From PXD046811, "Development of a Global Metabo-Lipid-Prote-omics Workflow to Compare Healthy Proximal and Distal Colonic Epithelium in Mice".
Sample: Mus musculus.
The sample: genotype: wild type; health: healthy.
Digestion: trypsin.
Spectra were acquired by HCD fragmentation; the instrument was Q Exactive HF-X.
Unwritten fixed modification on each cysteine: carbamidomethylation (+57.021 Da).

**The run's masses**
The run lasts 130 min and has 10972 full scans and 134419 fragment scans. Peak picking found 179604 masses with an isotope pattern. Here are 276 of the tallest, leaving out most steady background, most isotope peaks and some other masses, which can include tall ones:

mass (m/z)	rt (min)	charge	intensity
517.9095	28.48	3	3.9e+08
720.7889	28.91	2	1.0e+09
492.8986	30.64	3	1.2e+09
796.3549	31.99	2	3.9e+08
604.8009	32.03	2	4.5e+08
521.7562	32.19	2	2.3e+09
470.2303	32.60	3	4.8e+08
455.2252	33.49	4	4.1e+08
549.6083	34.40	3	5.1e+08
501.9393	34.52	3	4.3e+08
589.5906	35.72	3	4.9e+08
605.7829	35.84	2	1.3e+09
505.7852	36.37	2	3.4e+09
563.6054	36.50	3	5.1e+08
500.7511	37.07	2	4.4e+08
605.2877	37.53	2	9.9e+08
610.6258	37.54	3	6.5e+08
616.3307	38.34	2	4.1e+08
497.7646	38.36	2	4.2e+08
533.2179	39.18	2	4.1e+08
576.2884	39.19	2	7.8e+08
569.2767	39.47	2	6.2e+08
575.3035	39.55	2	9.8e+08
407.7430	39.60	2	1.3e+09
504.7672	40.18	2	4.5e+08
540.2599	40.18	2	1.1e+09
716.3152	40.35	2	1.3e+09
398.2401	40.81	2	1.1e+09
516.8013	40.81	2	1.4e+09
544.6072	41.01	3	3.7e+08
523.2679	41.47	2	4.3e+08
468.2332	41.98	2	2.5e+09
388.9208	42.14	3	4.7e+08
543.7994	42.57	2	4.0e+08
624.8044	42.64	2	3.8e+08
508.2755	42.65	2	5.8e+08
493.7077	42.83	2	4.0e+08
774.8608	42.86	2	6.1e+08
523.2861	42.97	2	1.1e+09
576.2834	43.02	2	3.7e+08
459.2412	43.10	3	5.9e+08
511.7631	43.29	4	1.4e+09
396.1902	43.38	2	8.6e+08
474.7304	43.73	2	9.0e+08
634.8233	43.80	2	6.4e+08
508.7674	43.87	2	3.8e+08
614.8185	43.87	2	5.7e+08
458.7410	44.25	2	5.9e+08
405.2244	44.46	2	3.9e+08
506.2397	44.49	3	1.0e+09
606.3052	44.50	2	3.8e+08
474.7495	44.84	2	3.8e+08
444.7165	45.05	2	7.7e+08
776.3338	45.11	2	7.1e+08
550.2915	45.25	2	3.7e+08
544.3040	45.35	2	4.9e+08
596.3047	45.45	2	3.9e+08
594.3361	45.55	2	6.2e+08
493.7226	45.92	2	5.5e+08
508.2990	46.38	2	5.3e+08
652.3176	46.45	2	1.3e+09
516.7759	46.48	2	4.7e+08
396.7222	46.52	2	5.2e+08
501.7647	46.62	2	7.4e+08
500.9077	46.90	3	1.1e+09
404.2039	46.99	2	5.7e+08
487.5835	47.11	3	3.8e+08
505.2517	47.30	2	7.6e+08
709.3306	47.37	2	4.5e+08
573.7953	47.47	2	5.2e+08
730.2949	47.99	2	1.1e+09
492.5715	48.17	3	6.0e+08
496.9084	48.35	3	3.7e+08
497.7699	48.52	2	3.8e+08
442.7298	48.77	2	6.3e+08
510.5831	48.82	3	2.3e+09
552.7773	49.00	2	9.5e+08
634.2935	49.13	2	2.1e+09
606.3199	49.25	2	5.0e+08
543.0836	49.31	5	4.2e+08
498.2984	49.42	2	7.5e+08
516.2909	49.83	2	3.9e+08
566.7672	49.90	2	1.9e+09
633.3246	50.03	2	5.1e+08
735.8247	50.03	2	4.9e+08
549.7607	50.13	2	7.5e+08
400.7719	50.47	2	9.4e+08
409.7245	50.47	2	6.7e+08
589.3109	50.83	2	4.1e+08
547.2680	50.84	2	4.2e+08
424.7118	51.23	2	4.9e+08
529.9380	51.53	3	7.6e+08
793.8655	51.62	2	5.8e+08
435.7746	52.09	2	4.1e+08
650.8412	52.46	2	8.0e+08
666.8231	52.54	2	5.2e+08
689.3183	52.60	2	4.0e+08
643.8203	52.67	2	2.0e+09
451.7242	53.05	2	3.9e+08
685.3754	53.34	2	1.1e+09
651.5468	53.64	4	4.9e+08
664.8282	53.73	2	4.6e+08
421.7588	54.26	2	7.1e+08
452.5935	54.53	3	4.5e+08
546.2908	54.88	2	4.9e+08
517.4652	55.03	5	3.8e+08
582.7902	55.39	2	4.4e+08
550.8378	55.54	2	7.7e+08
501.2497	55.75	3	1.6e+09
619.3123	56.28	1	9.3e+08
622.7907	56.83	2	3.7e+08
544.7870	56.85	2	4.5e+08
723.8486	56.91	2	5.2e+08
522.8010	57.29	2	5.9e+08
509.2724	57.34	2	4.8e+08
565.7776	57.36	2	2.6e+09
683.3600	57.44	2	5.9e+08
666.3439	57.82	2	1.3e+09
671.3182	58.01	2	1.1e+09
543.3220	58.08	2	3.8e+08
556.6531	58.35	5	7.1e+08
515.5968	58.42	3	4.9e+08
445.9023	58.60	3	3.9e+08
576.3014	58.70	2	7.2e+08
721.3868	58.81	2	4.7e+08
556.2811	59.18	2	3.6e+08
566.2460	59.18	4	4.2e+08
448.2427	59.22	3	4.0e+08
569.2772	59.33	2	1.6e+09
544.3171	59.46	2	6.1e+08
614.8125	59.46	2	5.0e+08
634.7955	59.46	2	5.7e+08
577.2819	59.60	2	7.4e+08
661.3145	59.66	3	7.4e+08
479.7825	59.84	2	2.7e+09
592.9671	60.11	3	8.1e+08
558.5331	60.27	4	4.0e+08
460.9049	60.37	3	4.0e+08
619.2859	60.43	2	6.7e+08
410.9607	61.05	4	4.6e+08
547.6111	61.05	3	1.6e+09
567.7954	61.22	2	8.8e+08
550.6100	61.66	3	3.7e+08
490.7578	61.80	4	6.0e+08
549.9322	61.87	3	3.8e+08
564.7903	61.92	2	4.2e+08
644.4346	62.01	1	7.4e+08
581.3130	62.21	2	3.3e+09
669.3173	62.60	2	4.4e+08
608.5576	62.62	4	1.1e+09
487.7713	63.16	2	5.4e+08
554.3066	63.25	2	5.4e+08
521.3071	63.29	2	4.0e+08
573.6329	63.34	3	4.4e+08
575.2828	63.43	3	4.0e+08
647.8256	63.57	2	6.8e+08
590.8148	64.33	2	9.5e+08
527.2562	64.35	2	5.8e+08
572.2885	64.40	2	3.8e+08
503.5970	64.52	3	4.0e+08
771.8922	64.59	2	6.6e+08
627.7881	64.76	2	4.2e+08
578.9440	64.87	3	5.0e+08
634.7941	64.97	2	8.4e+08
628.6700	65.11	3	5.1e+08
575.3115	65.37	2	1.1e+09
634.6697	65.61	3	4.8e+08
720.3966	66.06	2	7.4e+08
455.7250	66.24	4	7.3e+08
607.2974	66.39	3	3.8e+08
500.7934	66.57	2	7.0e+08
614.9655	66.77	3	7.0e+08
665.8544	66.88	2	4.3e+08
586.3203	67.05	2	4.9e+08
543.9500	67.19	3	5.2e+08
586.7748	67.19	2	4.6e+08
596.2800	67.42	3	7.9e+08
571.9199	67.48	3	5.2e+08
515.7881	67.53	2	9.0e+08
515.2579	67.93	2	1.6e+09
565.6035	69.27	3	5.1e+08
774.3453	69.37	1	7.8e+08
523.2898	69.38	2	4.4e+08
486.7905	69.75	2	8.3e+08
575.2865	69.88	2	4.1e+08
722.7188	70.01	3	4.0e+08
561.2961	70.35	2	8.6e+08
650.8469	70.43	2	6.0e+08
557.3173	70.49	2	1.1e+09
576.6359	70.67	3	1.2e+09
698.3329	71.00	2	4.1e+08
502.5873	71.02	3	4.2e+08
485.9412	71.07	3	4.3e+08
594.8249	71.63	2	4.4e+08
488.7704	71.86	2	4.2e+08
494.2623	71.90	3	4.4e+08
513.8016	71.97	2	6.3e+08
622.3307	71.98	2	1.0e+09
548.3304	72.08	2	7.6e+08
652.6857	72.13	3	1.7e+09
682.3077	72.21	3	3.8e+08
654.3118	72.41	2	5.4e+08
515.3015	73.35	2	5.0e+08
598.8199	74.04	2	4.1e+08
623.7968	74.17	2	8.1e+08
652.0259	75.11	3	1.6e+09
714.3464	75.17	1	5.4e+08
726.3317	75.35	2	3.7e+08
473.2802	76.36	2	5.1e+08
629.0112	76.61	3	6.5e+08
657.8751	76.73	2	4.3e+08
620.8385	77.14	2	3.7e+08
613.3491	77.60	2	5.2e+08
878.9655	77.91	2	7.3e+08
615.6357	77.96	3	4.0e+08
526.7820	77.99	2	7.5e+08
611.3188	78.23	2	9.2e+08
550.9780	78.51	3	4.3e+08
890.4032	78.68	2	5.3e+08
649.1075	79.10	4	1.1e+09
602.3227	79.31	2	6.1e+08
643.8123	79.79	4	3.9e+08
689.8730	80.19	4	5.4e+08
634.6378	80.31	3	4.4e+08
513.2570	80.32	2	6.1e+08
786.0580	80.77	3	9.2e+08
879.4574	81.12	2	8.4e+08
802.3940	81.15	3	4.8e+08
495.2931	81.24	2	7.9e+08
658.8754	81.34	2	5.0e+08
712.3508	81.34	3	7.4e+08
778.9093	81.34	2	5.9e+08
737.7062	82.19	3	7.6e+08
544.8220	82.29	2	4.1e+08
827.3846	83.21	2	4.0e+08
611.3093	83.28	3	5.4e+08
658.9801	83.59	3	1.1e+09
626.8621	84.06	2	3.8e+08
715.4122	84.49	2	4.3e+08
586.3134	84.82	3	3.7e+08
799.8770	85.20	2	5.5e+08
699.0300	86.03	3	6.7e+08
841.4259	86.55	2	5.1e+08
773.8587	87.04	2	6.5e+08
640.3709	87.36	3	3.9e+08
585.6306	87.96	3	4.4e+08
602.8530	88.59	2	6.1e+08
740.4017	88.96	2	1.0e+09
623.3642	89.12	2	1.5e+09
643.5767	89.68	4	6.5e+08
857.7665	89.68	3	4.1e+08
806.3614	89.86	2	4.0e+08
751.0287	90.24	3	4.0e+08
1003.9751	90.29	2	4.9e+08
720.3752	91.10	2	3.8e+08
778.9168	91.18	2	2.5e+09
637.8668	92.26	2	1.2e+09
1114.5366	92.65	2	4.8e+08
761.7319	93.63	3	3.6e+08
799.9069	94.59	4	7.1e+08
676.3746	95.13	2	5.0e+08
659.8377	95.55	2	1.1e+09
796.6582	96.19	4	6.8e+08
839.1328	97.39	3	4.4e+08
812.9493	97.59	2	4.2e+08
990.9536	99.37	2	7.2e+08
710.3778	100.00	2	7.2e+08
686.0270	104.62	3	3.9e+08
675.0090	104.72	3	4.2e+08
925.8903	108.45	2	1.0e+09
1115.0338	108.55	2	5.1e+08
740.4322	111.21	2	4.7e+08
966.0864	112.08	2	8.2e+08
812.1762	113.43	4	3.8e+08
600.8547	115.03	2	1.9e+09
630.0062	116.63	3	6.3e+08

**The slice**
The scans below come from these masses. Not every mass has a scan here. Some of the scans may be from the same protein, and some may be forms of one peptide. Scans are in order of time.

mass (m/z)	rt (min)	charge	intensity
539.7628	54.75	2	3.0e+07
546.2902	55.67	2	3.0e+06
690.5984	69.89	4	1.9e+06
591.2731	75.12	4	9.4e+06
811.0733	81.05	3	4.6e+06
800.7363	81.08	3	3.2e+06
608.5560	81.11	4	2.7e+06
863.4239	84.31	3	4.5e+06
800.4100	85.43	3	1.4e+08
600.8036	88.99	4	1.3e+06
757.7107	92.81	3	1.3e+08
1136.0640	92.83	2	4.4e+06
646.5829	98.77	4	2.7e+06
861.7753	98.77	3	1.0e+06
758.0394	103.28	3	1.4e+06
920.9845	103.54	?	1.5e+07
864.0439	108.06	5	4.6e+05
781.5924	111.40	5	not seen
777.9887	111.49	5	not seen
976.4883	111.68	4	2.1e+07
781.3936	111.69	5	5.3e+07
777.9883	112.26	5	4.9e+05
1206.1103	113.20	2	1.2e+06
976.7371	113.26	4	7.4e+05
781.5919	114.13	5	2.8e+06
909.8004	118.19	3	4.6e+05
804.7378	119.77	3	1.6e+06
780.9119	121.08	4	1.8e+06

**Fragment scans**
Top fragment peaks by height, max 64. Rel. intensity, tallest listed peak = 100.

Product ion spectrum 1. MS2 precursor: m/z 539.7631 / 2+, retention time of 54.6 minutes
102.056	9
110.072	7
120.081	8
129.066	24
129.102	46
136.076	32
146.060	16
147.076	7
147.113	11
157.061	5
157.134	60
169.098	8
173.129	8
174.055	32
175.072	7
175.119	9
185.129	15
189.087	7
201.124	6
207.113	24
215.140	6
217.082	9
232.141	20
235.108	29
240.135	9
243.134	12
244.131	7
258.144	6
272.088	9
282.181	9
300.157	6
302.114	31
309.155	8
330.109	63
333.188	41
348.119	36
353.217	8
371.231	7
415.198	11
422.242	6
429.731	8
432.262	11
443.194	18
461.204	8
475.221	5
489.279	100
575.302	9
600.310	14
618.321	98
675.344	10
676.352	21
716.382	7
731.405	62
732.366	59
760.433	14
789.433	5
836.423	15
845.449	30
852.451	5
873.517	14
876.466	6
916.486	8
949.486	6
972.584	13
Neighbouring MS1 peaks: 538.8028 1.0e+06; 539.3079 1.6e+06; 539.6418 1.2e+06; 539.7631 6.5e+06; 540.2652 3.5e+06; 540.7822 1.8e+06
Explained peaks: a1 102.056; int VT-CO 173.129; y1 175.119; int VT 201.124; int IE-CO 215.140; y2 232.141; int GVT-H2O 240.135; int IE 243.134; int GVT 258.144; int IEG 300.157; b2-H2O 330.109; y3 333.188; b2 348.119; y4 432.262; b3-H2O 443.194; b3 461.204; y5 489.279; y6-H2O 600.310; y6 618.321; y7 731.405
Proposed peptide: EW[Dioxidation]IEGVTGR (confidence 90%)

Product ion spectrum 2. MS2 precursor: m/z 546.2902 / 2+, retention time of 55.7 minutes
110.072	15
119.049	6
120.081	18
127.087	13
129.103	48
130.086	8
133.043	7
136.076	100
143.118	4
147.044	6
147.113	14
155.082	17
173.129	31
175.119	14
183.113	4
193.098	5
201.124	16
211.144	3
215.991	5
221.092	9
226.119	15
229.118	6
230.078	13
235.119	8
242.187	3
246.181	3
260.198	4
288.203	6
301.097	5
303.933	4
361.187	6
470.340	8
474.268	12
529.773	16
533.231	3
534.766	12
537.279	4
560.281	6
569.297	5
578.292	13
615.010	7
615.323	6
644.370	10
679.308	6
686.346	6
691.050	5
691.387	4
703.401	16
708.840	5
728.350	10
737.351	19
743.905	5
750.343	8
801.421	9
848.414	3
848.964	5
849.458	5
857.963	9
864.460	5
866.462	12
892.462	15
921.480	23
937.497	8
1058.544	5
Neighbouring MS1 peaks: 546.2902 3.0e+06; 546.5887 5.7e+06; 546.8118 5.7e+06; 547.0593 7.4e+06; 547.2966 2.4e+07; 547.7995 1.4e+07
Explained peaks: a2 127.087; y1-H2O 129.103; y1-NH3 130.086; imm Y 136.076; y1 147.113; b2 155.082; b3 226.119; y2 246.181; precursor-H2O^2+ 537.279; y7 703.401; y8 866.462; y9 937.497
Proposed peptide: GPAYGLSAEVK (confidence 99%)

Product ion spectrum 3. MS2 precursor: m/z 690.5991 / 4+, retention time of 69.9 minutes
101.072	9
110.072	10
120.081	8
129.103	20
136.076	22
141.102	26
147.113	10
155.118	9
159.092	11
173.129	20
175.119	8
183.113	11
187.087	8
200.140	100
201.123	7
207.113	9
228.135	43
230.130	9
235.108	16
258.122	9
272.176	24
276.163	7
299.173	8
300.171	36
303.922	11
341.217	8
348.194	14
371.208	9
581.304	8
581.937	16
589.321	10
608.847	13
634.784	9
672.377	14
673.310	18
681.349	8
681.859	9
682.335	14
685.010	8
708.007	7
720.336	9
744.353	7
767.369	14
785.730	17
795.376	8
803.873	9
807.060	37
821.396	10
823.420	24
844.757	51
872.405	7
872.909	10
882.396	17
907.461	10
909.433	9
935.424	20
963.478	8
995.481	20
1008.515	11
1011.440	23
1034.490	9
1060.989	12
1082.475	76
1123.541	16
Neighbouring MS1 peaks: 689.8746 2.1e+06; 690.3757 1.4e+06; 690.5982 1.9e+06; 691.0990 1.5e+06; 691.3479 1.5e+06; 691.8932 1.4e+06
Explained peaks: imm Q 101.072; imm F 120.081; imm Y 136.076; y1 175.119; a2 200.140; b2 228.135; int GLQ 299.173; b3 341.217; y14^2+ 795.376; y22^3+ 807.060; y23^3+ 844.757; y18-CH4SO^2+ 963.478; y18^2+ 995.481; y19^2+ 1060.989
Proposed peptide: NIIGLQMGTNKFASQQGM[Oxidation]TAYGTRR (confidence 85%)
Probable second peptide in the scan: LWAEDGEFTSAR (2+), giving b2 300.171; b3 371.208; y5 581.304; y7 767.369; y8 882.396; y9 1011.440; y10 1082.475

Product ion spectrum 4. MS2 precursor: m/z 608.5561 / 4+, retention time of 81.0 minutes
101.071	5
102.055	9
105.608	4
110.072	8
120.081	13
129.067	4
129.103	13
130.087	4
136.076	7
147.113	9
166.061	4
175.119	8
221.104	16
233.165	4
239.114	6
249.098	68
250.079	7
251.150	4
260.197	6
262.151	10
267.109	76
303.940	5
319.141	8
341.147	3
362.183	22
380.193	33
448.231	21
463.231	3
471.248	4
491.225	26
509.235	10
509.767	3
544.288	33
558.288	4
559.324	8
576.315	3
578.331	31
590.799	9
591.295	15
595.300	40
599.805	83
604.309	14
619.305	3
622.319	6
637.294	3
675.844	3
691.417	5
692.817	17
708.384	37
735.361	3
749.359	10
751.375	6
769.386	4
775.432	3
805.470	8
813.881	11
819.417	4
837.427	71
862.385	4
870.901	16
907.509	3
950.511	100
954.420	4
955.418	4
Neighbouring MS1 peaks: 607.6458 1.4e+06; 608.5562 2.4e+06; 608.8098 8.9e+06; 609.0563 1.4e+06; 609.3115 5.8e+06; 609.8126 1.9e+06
Explained peaks: imm Q 101.071; imm E 102.055; imm H 110.072; imm F 120.081; y1-H2O 129.103; y1-NH3 130.087; y1 147.113; y2 260.197; b5 558.288; y5 578.331; y6 691.417; b11^2+ 692.817; b12^2+ 749.359; b7-H2O 769.386; b13^2+ 813.881; b14-NH3^2+ 862.385; b14^2+ 870.901
Proposed peptide: KVNESTQNW[Dioxidation]HQLENIGNFIK (confidence 85%)

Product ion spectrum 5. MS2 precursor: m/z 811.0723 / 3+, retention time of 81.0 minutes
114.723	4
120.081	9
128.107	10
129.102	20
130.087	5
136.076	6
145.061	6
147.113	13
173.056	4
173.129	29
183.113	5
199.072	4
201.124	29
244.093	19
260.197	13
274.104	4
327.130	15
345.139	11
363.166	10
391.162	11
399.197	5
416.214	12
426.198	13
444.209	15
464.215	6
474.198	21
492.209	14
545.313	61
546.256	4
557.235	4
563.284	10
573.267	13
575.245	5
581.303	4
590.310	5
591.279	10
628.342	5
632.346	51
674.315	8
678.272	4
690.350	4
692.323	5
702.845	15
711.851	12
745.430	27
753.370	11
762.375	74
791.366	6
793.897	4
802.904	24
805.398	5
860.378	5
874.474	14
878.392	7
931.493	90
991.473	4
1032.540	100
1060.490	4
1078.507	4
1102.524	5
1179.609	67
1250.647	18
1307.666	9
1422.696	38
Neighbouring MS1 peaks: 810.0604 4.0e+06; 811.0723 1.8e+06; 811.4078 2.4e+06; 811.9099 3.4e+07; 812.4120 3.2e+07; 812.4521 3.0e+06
Explained peaks: none
Proposed peptide: unknown

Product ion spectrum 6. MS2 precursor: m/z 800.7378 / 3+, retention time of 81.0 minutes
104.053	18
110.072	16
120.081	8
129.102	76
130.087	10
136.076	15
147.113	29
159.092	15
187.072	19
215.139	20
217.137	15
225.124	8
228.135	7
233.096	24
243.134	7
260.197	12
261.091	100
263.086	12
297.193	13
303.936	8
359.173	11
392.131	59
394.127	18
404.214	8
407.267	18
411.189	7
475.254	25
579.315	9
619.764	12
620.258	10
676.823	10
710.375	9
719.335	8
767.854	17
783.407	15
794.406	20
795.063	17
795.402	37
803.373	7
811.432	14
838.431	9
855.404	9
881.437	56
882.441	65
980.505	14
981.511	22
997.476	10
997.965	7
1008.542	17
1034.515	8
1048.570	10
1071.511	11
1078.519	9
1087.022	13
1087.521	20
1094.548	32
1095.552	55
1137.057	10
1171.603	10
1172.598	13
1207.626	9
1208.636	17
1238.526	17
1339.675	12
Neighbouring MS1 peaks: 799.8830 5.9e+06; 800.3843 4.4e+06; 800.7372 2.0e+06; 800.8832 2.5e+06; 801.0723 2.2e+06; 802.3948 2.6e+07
Explained peaks: imm H 110.072; imm F 120.081; y1-H2O 129.102; y1-NH3 130.087; y1 147.113; imm W 159.092; y2 260.197; y3 407.267; y5 579.315; b11^2+ 676.823; precursor-NH3^3+ 795.063; precursor-NH3^3+ iso1 795.402; b17^2+ 997.476; y9 1048.570; y18-NH3^2+ 1078.519; y18^2+ 1087.022; b9 1087.521
Proposed peptide: KVNESTQNWHQLENIGN[Deamidated]FIK (confidence 80%); else KVNESTQNWHQLEN[Deamidated]IGNFIK (confidence 10%)
Localization is not certain.

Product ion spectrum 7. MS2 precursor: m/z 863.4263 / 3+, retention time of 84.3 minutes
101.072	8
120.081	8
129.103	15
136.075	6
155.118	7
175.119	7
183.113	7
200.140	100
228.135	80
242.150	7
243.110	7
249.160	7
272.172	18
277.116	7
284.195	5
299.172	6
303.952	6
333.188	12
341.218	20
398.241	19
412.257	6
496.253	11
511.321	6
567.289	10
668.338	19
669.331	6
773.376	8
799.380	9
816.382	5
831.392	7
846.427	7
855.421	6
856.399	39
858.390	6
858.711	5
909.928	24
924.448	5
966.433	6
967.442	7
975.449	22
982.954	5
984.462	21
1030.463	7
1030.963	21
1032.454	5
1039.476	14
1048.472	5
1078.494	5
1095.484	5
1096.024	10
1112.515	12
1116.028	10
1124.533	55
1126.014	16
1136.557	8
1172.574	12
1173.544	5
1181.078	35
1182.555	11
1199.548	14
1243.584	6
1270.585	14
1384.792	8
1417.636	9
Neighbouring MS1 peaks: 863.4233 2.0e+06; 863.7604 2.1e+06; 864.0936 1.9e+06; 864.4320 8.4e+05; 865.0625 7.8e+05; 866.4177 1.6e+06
Compared with scan 3, this peptide measures about 171.11 Da lighter. Recurring here: that scan's b2, b3 and y1. Moved by the same mass, divided by the ion's charge: that scan's y18^2+ to 909.928 (y17^2+ here), y19^2+ to 975.449 (y18^2+ here).
Explained peaks: imm Q 101.072; imm F 120.081; imm Y 136.075; y1 175.119; a2 200.140; b2 228.135; int LQ 242.150; int IIG 284.195; int GLQ 299.172; y3 333.188; b3 341.218; b4 398.241; int IGLQ 412.257; y4 496.253; b5 511.321; y5 567.289; y6 668.338; y14^2+ 773.376; y7 799.380; y8 856.399; y17^2+ 909.928; y18^2+ 975.449; y9 984.462; y19-H2O^2+ 1030.463; y19-NH3^2+ 1030.963; y19^2+ 1039.476; y10-NH3 1095.484; y20^2+ 1096.024; y10 1112.515; y21^2+ 1124.533; y22^2+ 1181.078; y11 1199.548; y12 1270.585
Proposed peptide: NIIGLQMGTN[Deamidated]KFASQQGMTAYGTR (confidence 95%)

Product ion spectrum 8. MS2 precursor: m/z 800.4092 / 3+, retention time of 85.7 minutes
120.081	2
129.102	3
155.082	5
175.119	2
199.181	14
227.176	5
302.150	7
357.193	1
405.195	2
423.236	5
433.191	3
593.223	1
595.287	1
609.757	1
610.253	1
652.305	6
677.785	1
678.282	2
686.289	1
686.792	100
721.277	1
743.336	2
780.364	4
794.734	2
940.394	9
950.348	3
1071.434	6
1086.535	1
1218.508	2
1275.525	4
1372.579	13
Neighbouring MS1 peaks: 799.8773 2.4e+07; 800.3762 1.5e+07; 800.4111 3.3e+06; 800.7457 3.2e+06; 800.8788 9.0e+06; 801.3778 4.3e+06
Explained peaks: imm F 120.081; y1-H2O 129.102; precursor-NH3^3+ 794.734; y18^2+ 1086.535
Proposed peptide: KVNESTQNWHQLENIGNFIK (confidence 60%)
Probable second peptide in the scan: IIPGFMCQGGDFTR (2+), giving y1 175.119; b2 227.176; y3 423.236; y5 595.287; y6 652.305; y7 780.364; y8 940.394; y9 1071.434; y10 1218.508; y11 1275.525; y12 1372.579

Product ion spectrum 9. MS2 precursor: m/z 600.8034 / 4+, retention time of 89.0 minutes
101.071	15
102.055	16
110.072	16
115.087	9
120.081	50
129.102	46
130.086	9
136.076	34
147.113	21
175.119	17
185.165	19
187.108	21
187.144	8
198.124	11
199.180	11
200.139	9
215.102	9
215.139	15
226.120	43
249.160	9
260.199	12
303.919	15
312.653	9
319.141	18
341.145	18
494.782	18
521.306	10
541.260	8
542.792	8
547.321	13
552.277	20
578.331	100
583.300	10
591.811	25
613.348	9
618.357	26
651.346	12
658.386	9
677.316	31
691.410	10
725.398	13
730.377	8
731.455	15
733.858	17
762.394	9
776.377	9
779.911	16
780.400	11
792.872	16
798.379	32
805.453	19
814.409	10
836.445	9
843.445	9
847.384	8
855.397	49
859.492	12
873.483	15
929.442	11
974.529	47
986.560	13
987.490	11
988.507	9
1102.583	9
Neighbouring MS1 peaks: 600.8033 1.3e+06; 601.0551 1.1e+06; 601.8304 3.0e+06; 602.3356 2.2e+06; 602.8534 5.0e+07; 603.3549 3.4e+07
Against scan 4, this peptide measures about 31.01 Da lighter. Recurring here: scan 4's y1, y2, y5 and y6. Moved by the same mass, divided by the ion's charge: that scan's b11^2+ to 677.316, b12^2+ to 733.858, b13^2+ to 798.379, b14^2+ to 855.397.
Explained peaks: imm Q 101.071; imm E 102.055; imm H 110.072; imm F 120.081; y1-H2O 129.102; y1-NH3 130.086; y1 147.113; y2 260.199; int GNF 319.141; y4 521.306; b5-H2O 541.260; y5 578.331; b11^2+ 677.316; y6 691.410; b12^2+ 733.858; b13^2+ 798.379; y7 805.453; b14^2+ 855.397
Proposed peptide: KVN[Deamidated]ESTQNWHQLENIGNFIK (confidence 60%); else KVNESTQN[Deamidated]WHQLENIGNFIK (confidence 20%)
Localization is not certain.

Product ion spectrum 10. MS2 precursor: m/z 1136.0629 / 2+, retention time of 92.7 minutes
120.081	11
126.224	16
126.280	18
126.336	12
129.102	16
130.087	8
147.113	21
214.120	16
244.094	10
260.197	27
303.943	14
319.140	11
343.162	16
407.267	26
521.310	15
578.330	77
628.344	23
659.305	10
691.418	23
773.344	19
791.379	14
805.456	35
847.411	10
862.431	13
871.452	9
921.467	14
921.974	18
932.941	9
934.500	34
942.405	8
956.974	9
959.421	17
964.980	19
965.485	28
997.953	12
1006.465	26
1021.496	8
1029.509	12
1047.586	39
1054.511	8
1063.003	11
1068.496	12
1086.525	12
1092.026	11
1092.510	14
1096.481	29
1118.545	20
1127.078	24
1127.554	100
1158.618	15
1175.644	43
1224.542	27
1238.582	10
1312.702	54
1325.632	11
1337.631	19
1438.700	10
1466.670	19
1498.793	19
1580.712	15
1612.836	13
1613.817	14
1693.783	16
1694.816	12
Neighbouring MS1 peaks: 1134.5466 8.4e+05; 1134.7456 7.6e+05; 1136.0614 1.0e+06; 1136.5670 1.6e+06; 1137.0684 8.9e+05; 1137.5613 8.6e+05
Compared with scan 4, this peptide measures about 160.08 Da lighter. Recurring here: scan 4's y1, y2, y5 and y6.
Explained peaks: imm F 120.081; y1-H2O 129.102; y1-NH3 130.087; y1 147.113; b2 214.120; int NE 244.094; y2 260.197; int GNF 319.140; b3 343.162; y3 407.267; y4 521.310; y5 578.330; b6 659.305; y6 691.418; b7 773.344; y7 805.456; b14^2+ 847.411; y14-NH3^2+ 862.431; y15^2+ 921.467; y15^2+ iso1 921.974; b16^2+ 932.941; y8 934.500; b8-NH3 942.405; b8 959.421; y16^2+ 964.980; y16^2+ iso1 965.485; b17-NH3^2+ 997.953; b17^2+ 1006.465; y17^2+ 1029.509; y9 1047.586; b18-NH3^2+ 1054.511; b18^2+ 1063.003; y18^2+ 1086.525; b9 1096.481; precursor-NH3^2+ 1127.554; y10-NH3 1158.618; y10 1175.644; b10 1224.542; y11 1312.702; b11 1337.631; b12 1466.670; y12 1498.793; b13 1580.712; y13 1612.836; b14 1693.783
Proposed peptide: VNESTQNWHQLENIGNFIK (confidence 99%)

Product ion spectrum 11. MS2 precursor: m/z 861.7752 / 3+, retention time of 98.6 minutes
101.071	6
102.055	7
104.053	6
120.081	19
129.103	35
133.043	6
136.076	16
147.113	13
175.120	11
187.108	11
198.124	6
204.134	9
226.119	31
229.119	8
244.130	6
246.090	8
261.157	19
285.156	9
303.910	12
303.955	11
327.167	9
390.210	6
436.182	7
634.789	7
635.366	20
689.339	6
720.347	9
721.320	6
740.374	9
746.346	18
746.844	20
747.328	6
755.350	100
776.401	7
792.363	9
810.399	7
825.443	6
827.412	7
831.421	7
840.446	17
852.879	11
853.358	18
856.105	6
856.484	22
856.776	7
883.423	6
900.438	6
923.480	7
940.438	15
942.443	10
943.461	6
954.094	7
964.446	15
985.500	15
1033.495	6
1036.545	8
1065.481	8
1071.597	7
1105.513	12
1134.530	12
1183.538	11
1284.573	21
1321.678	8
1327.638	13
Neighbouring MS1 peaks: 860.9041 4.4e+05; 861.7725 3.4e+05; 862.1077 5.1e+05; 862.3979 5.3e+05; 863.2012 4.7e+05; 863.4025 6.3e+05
Explained peaks: imm E 102.055; imm M 104.053; imm F 120.081; y1-H2O 129.103; imm C(cam) 133.043; y1 147.113; y2-NH3 244.130; y2 261.157; b12^2+ 689.339; y6-H2O 792.363; precursor-CH4SO^3+ 840.446; precursor-NH3^3+ 856.105; b8-CH4SO 900.438; y7 923.480; b8 964.446; y8 1036.545; b10 1134.530; y11 1321.678
Proposed peptide: RIGNNFM[Oxidation]DGLKDGIILCEFINK (confidence 90%)

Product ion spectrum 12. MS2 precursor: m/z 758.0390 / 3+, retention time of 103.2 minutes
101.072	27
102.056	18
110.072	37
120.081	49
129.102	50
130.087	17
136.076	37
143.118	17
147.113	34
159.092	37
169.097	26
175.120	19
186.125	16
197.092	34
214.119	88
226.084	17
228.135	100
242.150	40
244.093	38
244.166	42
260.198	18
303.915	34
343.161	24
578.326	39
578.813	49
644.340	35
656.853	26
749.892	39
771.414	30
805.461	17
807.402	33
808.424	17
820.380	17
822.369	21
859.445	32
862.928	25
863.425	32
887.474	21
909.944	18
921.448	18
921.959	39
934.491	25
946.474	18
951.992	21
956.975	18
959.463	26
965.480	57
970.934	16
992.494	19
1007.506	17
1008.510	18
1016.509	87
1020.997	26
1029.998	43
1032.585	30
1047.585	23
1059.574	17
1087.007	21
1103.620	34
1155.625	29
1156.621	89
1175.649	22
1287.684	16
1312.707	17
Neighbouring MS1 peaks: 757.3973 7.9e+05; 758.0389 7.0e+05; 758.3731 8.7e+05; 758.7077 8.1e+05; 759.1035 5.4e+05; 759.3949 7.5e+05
Compared with scan 10, this peptide measures about 0.98 Da heavier. Shared peaks include scan 10's y1, y2, y5, y7, y8, y9, y10 and y11. Shifted by that mass, divided by the ion's charge: scan 10's y15^2+ to 921.959, y16^2+ to 965.480, y17^2+ to 1029.998, y18^2+ to 1087.007.
Explained peaks: imm Q 101.072; imm E 102.056; imm H 110.072; imm F 120.081; y1-H2O 129.102; y1-NH3 130.087; y1 147.113; imm W 159.092; a2 186.125; b2-NH3 197.092; b2 214.119; int NE-H2O 226.084; int NI 228.135; int QL 242.150; int NE 244.093; y2 260.198; b3 343.161; y5 578.326; y11^2+ 656.853; y12^2+ 749.892; y7 805.461; y13^2+ 807.402; y14-NH3^2+ 862.928; y14-NH3^2+ iso1 863.425; y15^2+ 921.959; y8 934.491; y16-NH3^2+ 956.975; y16^2+ 965.480; y17-H2O^2+ 1020.997; y17^2+ 1029.998; y9 1047.585; y18^2+ 1087.007; y10 1175.649; y11 1312.707
Proposed peptide: VNESTQN[Deamidated]WHQLENIGNFIK (confidence 95%)

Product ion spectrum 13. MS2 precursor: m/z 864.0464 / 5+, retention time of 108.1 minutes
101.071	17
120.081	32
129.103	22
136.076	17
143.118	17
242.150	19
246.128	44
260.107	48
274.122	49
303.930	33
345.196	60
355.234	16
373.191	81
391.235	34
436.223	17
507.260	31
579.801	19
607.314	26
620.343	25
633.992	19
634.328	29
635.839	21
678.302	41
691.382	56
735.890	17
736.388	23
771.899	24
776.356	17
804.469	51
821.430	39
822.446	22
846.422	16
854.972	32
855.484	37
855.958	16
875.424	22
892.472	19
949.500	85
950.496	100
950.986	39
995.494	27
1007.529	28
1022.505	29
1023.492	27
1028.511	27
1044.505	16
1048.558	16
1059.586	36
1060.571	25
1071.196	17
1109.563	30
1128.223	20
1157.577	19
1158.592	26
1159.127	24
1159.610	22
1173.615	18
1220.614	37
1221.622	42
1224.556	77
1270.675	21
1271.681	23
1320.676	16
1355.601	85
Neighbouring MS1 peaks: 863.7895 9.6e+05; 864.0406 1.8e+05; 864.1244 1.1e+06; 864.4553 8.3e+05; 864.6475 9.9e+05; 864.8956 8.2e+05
Explained peaks: imm Q 101.071; imm F 120.081; y1-H2O 129.103; imm Y 136.076; y4 436.223; y5 507.260; y6 620.343; b17^3+ 633.992; b17^3+ iso1 634.328; y7 691.382; y8 804.469; b17^2+ 950.496; b26^3+ 995.494; b27^3+ 1028.511; b28^3+ 1071.196; b34^3+ 1270.675
Proposed peptide: AITKYGVKPHDIFEANDLFENTNHTQVQSTLLALASMAK (confidence 60%)

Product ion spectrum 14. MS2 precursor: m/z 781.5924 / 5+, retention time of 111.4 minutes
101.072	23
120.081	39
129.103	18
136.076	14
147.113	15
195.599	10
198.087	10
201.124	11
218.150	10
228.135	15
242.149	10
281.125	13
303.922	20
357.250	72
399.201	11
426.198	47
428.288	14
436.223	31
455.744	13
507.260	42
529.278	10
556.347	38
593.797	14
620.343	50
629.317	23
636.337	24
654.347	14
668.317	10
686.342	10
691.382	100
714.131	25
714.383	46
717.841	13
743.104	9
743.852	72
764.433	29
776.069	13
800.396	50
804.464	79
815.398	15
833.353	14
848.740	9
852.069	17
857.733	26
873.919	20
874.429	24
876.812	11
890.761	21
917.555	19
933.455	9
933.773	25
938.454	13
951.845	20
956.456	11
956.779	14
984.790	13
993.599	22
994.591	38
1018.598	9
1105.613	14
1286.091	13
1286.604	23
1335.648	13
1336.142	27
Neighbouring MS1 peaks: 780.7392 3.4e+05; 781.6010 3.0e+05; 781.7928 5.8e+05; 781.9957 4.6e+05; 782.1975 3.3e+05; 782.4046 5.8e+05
Explained peaks: imm Q 101.072; imm F 120.081; y1-H2O 129.103; imm Y 136.076; y1 147.113; y2-NH3 201.124; y2 218.150; int QV 228.135; b7^2+ 399.201; y4 436.223; b8^2+ 455.744; y5 507.260; b9^2+ 529.278; b10^2+ 593.797; y6 620.343; b11^2+ 629.317; b12^2+ 686.342; y7 691.382; b13^2+ 743.852; b14^2+ 800.396; y8 804.464; b22^3+ 857.733; b15^2+ 873.919; b23^3+ 890.761; y9 917.555; b24^3+ 933.455; b16^2+ 938.454; y10 1018.598; y11 1105.613; b22^2+ 1286.091; b23^2+ 1335.648; b23^2+ iso1 1336.142
Proposed peptide: YGVKPHDIFEANDLFENTNHTQVQSTLLALASMAK as its M+1 isotope (confidence 35%); else YGVKPHDIFEANDLFENTN[Deamidated]HTQVQSTLLALASMAK (confidence 25%); else YGVKPHDIFEANDLFEN[Deamidated]TNHTQVQSTLLALASMAK (confidence 15%)

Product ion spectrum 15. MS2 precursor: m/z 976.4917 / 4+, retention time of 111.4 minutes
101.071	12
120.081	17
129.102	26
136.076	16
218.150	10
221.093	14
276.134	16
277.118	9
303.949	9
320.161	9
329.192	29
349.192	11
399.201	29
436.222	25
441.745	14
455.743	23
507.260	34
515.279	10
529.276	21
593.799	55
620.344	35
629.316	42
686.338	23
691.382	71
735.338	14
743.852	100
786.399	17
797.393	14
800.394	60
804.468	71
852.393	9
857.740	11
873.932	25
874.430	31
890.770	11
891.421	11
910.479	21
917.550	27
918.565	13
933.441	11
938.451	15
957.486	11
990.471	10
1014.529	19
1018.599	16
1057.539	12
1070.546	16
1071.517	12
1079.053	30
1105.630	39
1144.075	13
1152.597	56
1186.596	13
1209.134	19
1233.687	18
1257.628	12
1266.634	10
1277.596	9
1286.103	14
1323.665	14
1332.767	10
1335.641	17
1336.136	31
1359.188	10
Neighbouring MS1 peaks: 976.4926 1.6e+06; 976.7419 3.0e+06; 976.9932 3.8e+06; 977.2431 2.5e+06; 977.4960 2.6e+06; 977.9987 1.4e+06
Explained peaks: imm Q 101.071; imm F 120.081; y1-H2O 129.102; imm Y 136.076; y2 218.150; b2 221.093; int FE 277.118; b3 320.161; y3 349.192; b7^2+ 399.201; y4 436.222; b8^2+ 455.743; y5 507.260; b9^2+ 529.276; b10^2+ 593.799; y6 620.344; b11^2+ 629.316; b12^2+ 686.338; y7 691.382; b13-NH3^2+ 735.338; b13^2+ 743.852; b7 797.393; b14^2+ 800.394; y8 804.468; b22^3+ 857.740; b15^2+ 873.932; b15^2+ iso1 874.430; b8 910.479; y9 917.550; b24^3+ 933.441; b16^2+ 938.451; y19^2+ 1014.529; y10 1018.599; b9 1057.539; y20-NH3^2+ 1070.546; y20^2+ 1079.053; y11 1105.630; y21-NH3^2+ 1144.075; y21^2+ 1152.597; b10 1186.596; y22^2+ 1209.134; y12 1233.687; b11 1257.628; y23^2+ 1266.634; b22-NH3^2+ 1277.596; b22^2+ 1286.103; y24^2+ 1323.665; y13 1332.767; b23^2+ 1335.641; b23^2+ iso1 1336.136; y25^2+ 1359.188
Proposed peptide: YGVKPHDIFEANDLFENTNHTQVQSTLLALASMAK (confidence 99%)

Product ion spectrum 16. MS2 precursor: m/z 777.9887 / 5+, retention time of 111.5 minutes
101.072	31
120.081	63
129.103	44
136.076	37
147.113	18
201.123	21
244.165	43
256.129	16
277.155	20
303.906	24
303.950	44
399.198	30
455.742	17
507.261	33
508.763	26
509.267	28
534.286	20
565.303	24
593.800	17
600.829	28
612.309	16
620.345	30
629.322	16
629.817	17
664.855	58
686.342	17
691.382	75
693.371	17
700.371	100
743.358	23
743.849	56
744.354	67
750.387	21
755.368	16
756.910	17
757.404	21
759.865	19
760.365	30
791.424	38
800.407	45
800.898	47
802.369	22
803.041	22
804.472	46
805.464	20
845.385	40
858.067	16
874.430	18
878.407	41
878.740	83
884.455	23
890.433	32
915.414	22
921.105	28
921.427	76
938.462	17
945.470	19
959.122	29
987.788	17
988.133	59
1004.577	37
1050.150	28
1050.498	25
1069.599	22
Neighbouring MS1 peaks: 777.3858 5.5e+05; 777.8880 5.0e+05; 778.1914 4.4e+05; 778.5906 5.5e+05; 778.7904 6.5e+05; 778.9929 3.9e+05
Explained peaks: imm Q 101.072; imm F 120.081; y1-H2O 129.103; imm Y 136.076; y1 147.113; y2-NH3 201.123; b7^2+ 399.198; b8^2+ 455.742; y5 507.261; b10^2+ 593.800; y6 620.345; b11^2+ 629.322; b12^2+ 686.342; y7 691.382; b13^2+ 743.849; b13^2+ iso1 744.354; b14^2+ 800.407; y8 804.472; b16^2+ 938.462
Proposed peptide: YGVKPHDIFEANDLFEN[Ammonia-loss]TNHTQVQSTLLALASMAK (confidence 10%); else YGVKPHDIFEANDLFENTN[Ammonia-loss]HTQVQSTLLALASMAK (confidence 10%); else YGVKPHDIFEANDLFENTNHTQ[Ammonia-loss]VQSTLLALASMAK (confidence 5%); else YGVKPHDIFEANDLFENTNHTQVQ[Ammonia-loss]STLLALASMAK (confidence 5%)
Localization is not certain.

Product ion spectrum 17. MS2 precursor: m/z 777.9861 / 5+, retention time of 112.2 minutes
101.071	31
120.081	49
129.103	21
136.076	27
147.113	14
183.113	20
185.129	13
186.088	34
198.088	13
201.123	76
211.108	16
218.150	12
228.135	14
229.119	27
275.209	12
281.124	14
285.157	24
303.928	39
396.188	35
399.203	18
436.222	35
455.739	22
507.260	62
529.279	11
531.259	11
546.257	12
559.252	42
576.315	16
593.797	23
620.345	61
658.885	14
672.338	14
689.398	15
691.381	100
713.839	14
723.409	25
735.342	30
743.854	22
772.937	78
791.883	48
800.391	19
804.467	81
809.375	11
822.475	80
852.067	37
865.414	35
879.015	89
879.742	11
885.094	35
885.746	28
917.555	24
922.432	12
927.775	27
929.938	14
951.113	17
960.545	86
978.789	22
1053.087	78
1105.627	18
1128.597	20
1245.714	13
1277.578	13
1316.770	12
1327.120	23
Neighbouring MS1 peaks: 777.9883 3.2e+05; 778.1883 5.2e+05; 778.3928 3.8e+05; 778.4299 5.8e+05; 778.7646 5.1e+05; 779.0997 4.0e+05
Compared with scan 15, this peptide measures about 17.04 Da lighter. Shared peaks include that scan's y2, y4, y5, y6, y7, y8, y9 and y11. Moved by the same mass, divided by the ion's charge: that scan's b13^2+ to 735.342, b14^2+ to 791.883, b15^2+ to 865.414, b16^2+ to 929.938, b22^2+ to 1277.578.
Explained peaks: imm Q 101.071; imm F 120.081; y1-H2O 129.103; imm Y 136.076; y1 147.113; int LA 185.129; y2-NH3 201.123; y2 218.150; int QV 228.135; int DI 229.119; b7^2+ 399.203; y4 436.222; b8^2+ 455.739; y5 507.260; b9^2+ 529.279; b10^2+ 593.797; y6 620.345; y7 691.381; b13^2+ 735.342; b14^2+ 791.883; y8 804.467; b21^3+ 809.375; b22^3+ 852.067; b15^2+ 865.414; b23^3+ 885.094; y9 917.555; b24^3+ 927.775; b16^2+ 929.938; y11 1105.627; b22^2+ 1277.578; b23^2+ 1327.120
Proposed peptide: YGVKPHDIFEAN[Ammonia-loss]DLFENTNHTQVQSTLLALASMAK (confidence 70%)

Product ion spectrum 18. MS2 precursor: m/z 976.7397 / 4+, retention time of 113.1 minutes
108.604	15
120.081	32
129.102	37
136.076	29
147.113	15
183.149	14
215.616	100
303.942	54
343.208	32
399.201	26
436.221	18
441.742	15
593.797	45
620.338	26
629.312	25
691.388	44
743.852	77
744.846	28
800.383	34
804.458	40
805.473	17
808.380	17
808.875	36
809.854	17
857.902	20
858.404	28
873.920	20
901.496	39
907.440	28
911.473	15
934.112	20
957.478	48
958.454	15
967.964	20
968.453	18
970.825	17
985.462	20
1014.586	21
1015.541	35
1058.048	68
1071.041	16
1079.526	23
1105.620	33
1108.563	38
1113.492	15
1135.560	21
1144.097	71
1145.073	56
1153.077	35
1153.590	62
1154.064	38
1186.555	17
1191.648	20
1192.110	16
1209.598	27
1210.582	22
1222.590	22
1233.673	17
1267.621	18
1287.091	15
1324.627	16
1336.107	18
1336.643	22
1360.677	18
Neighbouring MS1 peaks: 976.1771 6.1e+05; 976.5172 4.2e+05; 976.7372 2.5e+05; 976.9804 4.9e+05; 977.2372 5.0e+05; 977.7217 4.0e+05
Explained peaks: imm F 120.081; y1-H2O 129.102; imm Y 136.076; y1 147.113; b7^2+ 399.201; y4 436.221; b10^2+ 593.797; y6 620.338; b11^2+ 629.312; y7 691.388; b13^2+ 743.852; b14^2+ 800.383; y8 804.458; b15^2+ 873.920; y20-NH3^2+ 1071.041; y20^2+ 1079.526; y11 1105.620; y21^2+ 1153.077; y22^2+ 1209.598; y12 1233.673; b23^2+ 1336.107
Proposed peptide: YGVKPHDIFEANDLFENTN[Deamidated]HTQVQSTLLALASMAK (confidence 45%); else YGVKPHDIFEANDLFEN[Deamidated]TNHTQVQSTLLALASMAK (confidence 35%); else YGVKPHDIFEANDLFENTNHTQ[Deamidated]VQSTLLALASMAK (confidence 5%)
Localization is not certain.

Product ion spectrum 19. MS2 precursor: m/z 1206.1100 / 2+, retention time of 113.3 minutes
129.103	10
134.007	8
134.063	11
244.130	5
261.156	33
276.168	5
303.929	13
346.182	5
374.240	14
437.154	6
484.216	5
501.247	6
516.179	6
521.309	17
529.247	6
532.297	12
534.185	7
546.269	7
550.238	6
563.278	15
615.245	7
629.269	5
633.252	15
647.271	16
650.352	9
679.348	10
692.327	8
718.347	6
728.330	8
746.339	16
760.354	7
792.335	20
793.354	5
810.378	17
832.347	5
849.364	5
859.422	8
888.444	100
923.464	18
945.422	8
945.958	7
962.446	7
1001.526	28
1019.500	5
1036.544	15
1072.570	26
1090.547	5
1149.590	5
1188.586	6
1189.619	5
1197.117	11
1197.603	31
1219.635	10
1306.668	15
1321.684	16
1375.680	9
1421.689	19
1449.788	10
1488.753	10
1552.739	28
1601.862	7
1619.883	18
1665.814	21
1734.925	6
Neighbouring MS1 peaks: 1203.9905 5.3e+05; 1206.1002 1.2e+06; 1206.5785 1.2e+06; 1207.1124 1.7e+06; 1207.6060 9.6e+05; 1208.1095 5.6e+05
Compared with scan 11, the neutral mass is about 172.10 Da lighter. The peaks in common include scan 11's y2, y7, y8 and y11. Moved by the same mass: that scan's b8 to 792.335 (b7 here), b10 to 962.446 (b9 here).
Explained peaks: y1-H2O 129.103; y2-NH3 244.130; y2 261.156; y3 374.240; y4 521.309; b5-NH3 529.247; b5 546.269; int LCEF 550.238; y5 650.352; b7 792.335; y6-NH3 793.354; y6 810.378; b8 849.364; y7 923.464; b9-NH3 945.422; b17^2+ 945.958; b9 962.446; b18^2+ 1019.500; y8 1036.544; b10 1090.547; y10-NH3 1189.619; precursor-H2O^2+ 1197.117; precursor-NH3^2+ 1197.603; y11 1321.684; b13 1375.680; y12 1449.788; b14 1488.753; b15 1601.862; y14 1619.883; y15 1734.925
Proposed peptide: IGNNFMDGLKDGIILCEFINK (confidence 99%)

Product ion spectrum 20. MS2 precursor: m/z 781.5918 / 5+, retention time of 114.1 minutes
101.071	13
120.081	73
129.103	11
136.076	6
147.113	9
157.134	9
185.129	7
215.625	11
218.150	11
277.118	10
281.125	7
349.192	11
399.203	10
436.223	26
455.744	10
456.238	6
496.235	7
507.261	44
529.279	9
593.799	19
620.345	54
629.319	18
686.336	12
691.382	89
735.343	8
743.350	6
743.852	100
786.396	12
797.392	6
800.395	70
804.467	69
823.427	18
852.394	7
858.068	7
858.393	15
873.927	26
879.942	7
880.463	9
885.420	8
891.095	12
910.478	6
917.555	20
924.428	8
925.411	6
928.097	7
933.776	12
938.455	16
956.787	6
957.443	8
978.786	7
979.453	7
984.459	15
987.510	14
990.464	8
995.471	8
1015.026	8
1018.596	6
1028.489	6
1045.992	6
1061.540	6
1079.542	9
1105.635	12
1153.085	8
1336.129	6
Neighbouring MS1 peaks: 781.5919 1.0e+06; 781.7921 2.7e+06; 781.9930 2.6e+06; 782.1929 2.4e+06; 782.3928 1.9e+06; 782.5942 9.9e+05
Relative to scan 15, the neutral mass is about 0.98 Da heavier. Shared peaks include scan 15's y4, y5, y6, y7, y8, y9, y10 and y11. Shifted by that mass, divided by the ion's charge: that scan's b22^3+ to 858.068, b23^2+ to 1336.129, b24^3+ to 933.776, y19^2+ to 1015.026, y20^2+ to 1079.542.
Explained peaks: imm Q 101.071; imm F 120.081; y1-H2O 129.103; imm Y 136.076; y1 147.113; int LA-CO 157.134; int LA 185.129; b4-H2O^2+ 215.625; y2 218.150; int FE 277.118; y3 349.192; b7^2+ 399.203; y4 436.223; b8^2+ 455.744; b13^3+ 496.235; y5 507.261; b9^2+ 529.279; b10^2+ 593.799; y6 620.345; b11^2+ 629.319; b12^2+ 686.336; y7 691.382; b13-NH3^2+ 735.343; b13^2+ 743.852; b7 797.392; b14^2+ 800.395; y8 804.467; b22^3+ 858.068; b15^2+ 873.927; b23^3+ 891.095; b8 910.478; y9 917.555; b24^3+ 933.776; b16^2+ 938.455; b17^2+ 995.471; y19^2+ 1015.026; y10 1018.596; b18^2+ 1045.992; y20^2+ 1079.542; y11 1105.635; y21^2+ 1153.085; b23^2+ 1336.129
Proposed peptide: YGVKPHDIFEANDLFENTN[Deamidated]HTQVQSTLLALASMAK (confidence 70%); else YGVKPHDIFEANDLFENTNHTQ[Deamidated]VQSTLLALASMAK (confidence 15%); else YGVKPHDIFEANDLFEN[Deamidated]TNHTQVQSTLLALASMAK (confidence 5%)
Localization is not certain.

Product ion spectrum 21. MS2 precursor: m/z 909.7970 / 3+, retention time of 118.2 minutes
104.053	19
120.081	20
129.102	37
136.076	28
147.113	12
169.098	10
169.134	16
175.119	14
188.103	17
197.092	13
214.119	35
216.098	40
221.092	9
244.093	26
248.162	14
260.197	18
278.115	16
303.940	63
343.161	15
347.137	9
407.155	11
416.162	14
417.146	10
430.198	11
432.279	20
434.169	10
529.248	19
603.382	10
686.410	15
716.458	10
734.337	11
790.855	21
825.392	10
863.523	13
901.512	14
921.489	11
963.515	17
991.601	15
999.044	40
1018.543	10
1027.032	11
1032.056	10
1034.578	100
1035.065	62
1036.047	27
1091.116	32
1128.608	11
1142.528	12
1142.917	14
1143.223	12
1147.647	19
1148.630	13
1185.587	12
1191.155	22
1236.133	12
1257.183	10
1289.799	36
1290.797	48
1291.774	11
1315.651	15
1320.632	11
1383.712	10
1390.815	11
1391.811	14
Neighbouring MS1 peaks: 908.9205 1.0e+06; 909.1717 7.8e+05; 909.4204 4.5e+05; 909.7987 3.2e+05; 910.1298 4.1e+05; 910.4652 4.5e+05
Against scan 10, this peptide measures about 456.26 Da heavier. Shared peaks include that scan's b2, b3 and y1. Moved by the same mass: that scan's y2 to 716.458 (y6 here), y3 to 863.523 (y7 here).
Explained peaks: imm F 120.081; y1-H2O 129.102; y1 147.113; b2-NH3 197.092; b2 214.119; y2 248.162; b3 343.161; b4 430.198; y4 432.279; y5 603.382; y6 716.458; b13^2+ 790.855; y7 863.523; y17^2+ 1035.065
Proposed peptide: VNESTQNWHQLENIGNFIK[Carbamyl]AITK (confidence 90%)

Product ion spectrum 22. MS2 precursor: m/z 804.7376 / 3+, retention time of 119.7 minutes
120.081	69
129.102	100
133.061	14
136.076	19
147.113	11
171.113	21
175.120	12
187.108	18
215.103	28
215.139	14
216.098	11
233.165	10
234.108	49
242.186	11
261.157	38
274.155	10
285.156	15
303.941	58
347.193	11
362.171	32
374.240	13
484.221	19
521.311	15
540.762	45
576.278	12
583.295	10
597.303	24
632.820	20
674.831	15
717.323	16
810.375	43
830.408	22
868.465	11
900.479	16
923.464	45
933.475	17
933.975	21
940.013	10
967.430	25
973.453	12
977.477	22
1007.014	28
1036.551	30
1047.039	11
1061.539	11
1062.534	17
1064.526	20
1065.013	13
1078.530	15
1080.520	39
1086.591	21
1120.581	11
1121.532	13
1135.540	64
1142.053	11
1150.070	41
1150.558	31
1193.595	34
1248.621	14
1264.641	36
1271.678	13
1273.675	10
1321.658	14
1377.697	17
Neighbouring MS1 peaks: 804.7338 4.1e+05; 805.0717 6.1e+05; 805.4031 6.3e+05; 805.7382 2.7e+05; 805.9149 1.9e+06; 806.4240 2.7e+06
Compared with scan 19, the neutral mass is about 0.99 Da heavier. The peaks in common include scan 19's y2, y3, y4, y6, y7, y8 and y11.
Explained peaks: imm F 120.081; y1-H2O 129.102; y1 147.113; b2 171.113; y2 261.157; b3 285.156; y3 374.240; y4 521.311; y6 810.375; y7 923.464; y16^2+ 933.475; y16^2+ iso1 933.975; y17^2+ 1007.014; y8 1036.551; y18^2+ 1064.526; y19^2+ 1121.532; y20^2+ 1150.070; y11 1321.658
Proposed peptide: IGNN[Deamidated]FMDGLKDGIILCEFINK (confidence 95%)

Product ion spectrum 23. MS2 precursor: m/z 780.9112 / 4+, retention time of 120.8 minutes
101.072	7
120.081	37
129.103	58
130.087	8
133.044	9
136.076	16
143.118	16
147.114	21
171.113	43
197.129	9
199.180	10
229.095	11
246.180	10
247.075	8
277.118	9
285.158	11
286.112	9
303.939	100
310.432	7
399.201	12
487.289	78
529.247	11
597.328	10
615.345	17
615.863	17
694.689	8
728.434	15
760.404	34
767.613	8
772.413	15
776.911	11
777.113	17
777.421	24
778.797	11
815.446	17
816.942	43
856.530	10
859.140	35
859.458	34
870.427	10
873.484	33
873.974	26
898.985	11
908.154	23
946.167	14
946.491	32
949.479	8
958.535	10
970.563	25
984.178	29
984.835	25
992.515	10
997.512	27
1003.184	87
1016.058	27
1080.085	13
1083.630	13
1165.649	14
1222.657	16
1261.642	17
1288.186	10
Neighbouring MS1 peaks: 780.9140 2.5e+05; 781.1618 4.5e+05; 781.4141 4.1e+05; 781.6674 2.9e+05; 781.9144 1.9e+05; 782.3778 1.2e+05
Relative to scan 22, this peptide measures about 708.42 Da heavier. The peaks in common include that scan's b2, b3 and y1.
Explained peaks: imm Q 101.072; imm F 120.081; y1-H2O 129.103; y1-NH3 130.087; imm C(cam) 133.044; a2 143.118; y1 147.114; b2 171.113; int NN 229.095; y2 246.180; int MD 247.075; int EF 277.118; b3 285.158; b4 399.201; y5 487.289; b5-NH3 529.247; y6-H2O 597.328; y6 615.345; y11^2+ 615.863; y7 728.434; y13^2+ 760.404; y21^3+ 777.113; y22^3+ 815.446; y14^2+ 816.942; y8 856.530; y23^3+ 859.140; y15^2+ 873.484; y24^3+ 908.154; y25^3+ 946.167; y17^2+ 958.535; y9 970.563; y26^3+ 984.178; y27^3+ 1003.184; y18^2+ 1016.058; y19^2+ 1080.085; y22^2+ 1222.657; y23^2+ 1288.186
Proposed peptide: IGNNFMDGLKDGIILCEFINKLQPGSVK (confidence 99%)

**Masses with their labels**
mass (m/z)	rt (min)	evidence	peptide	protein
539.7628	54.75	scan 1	EW[Dioxidation]IEGVTGR	Cnn1
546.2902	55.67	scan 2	GPAYGLSAEVK	Cnn1
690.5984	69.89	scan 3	NIIGLQMGTNKFASQQGM[Oxidation]TAYGTRR	Cnn1
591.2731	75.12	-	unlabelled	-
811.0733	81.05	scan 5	unlabelled	-
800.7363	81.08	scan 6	KVNESTQNWHQLENIGN[Deamidated]FIK (site uncertain)	Cnn1
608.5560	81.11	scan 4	KVNESTQNW[Dioxidation]HQLENIGNFIK	Cnn1
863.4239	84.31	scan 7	NIIGLQMGTN[Deamidated]KFASQQGMTAYGTR	Cnn1
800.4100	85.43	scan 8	KVNESTQNWHQLENIGNFIK (uncertain)	Cnn1, if the peptide is right
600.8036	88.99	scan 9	KVN[Deamidated]ESTQNWHQLENIGNFIK (uncertain)	Cnn1, if the peptide is right
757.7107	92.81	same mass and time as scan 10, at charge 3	VNESTQNWHQLENIGNFIK	Cnn1
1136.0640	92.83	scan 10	VNESTQNWHQLENIGNFIK	Cnn1
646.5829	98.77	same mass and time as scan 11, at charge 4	RIGNNFM[Oxidation]DGLKDGIILCEFINK	Cnn1
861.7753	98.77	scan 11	RIGNNFM[Oxidation]DGLKDGIILCEFINK	Cnn1
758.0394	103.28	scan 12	VNESTQN[Deamidated]WHQLENIGNFIK	Cnn1
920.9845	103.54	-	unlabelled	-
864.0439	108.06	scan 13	AITKYGVKPHDIFEANDLFENTNHTQVQSTLLALASMAK (uncertain)	Cnn1, if the peptide is right
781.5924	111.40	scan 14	YGVKPHDIFEANDLFENTNHTQVQSTLLALASMAK as its M+1 isotope (only a guess)	Cnn1, if the peptide is right
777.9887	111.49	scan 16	YGVKPHDIFEANDLFEN[Ammonia-loss]TNHTQVQSTLLALASMAK (only a guess)	Cnn1, if the peptide is right
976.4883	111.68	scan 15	YGVKPHDIFEANDLFENTNHTQVQSTLLALASMAK	Cnn1
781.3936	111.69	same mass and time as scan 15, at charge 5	YGVKPHDIFEANDLFENTNHTQVQSTLLALASMAK	Cnn1
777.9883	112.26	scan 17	YGVKPHDIFEAN[Ammonia-loss]DLFENTNHTQVQSTLLALASMAK (uncertain)	Cnn1, if the peptide is right
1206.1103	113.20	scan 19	IGNNFMDGLKDGIILCEFINK	Cnn1
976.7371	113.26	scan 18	YGVKPHDIFEANDLFENTN[Deamidated]HTQVQSTLLALASMAK (site uncertain)	Cnn1
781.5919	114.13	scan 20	YGVKPHDIFEANDLFENTN[Deamidated]HTQVQSTLLALASMAK (site uncertain)	Cnn1
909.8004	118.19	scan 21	VNESTQNWHQLENIGNFIK[Carbamyl]AITK	Cnn1
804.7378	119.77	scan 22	IGNN[Deamidated]FMDGLKDGIILCEFINK	Cnn1
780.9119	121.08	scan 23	IGNNFMDGLKDGIILCEFINKLQPGSVK	Cnn1

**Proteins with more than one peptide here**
- Scans 1, 2, 3, 4, 6, 7, 10, 11, 12, 15, 18, 19, 20, 21, 22 and 23: 11 peptides of Calponin-1 (Cnn1, Q08091). These scans cover residues 9-19, 36-132 and 162-186 of its 297 residues. Scans 8, 9, 13, 14, 16 and 17 may belong here too.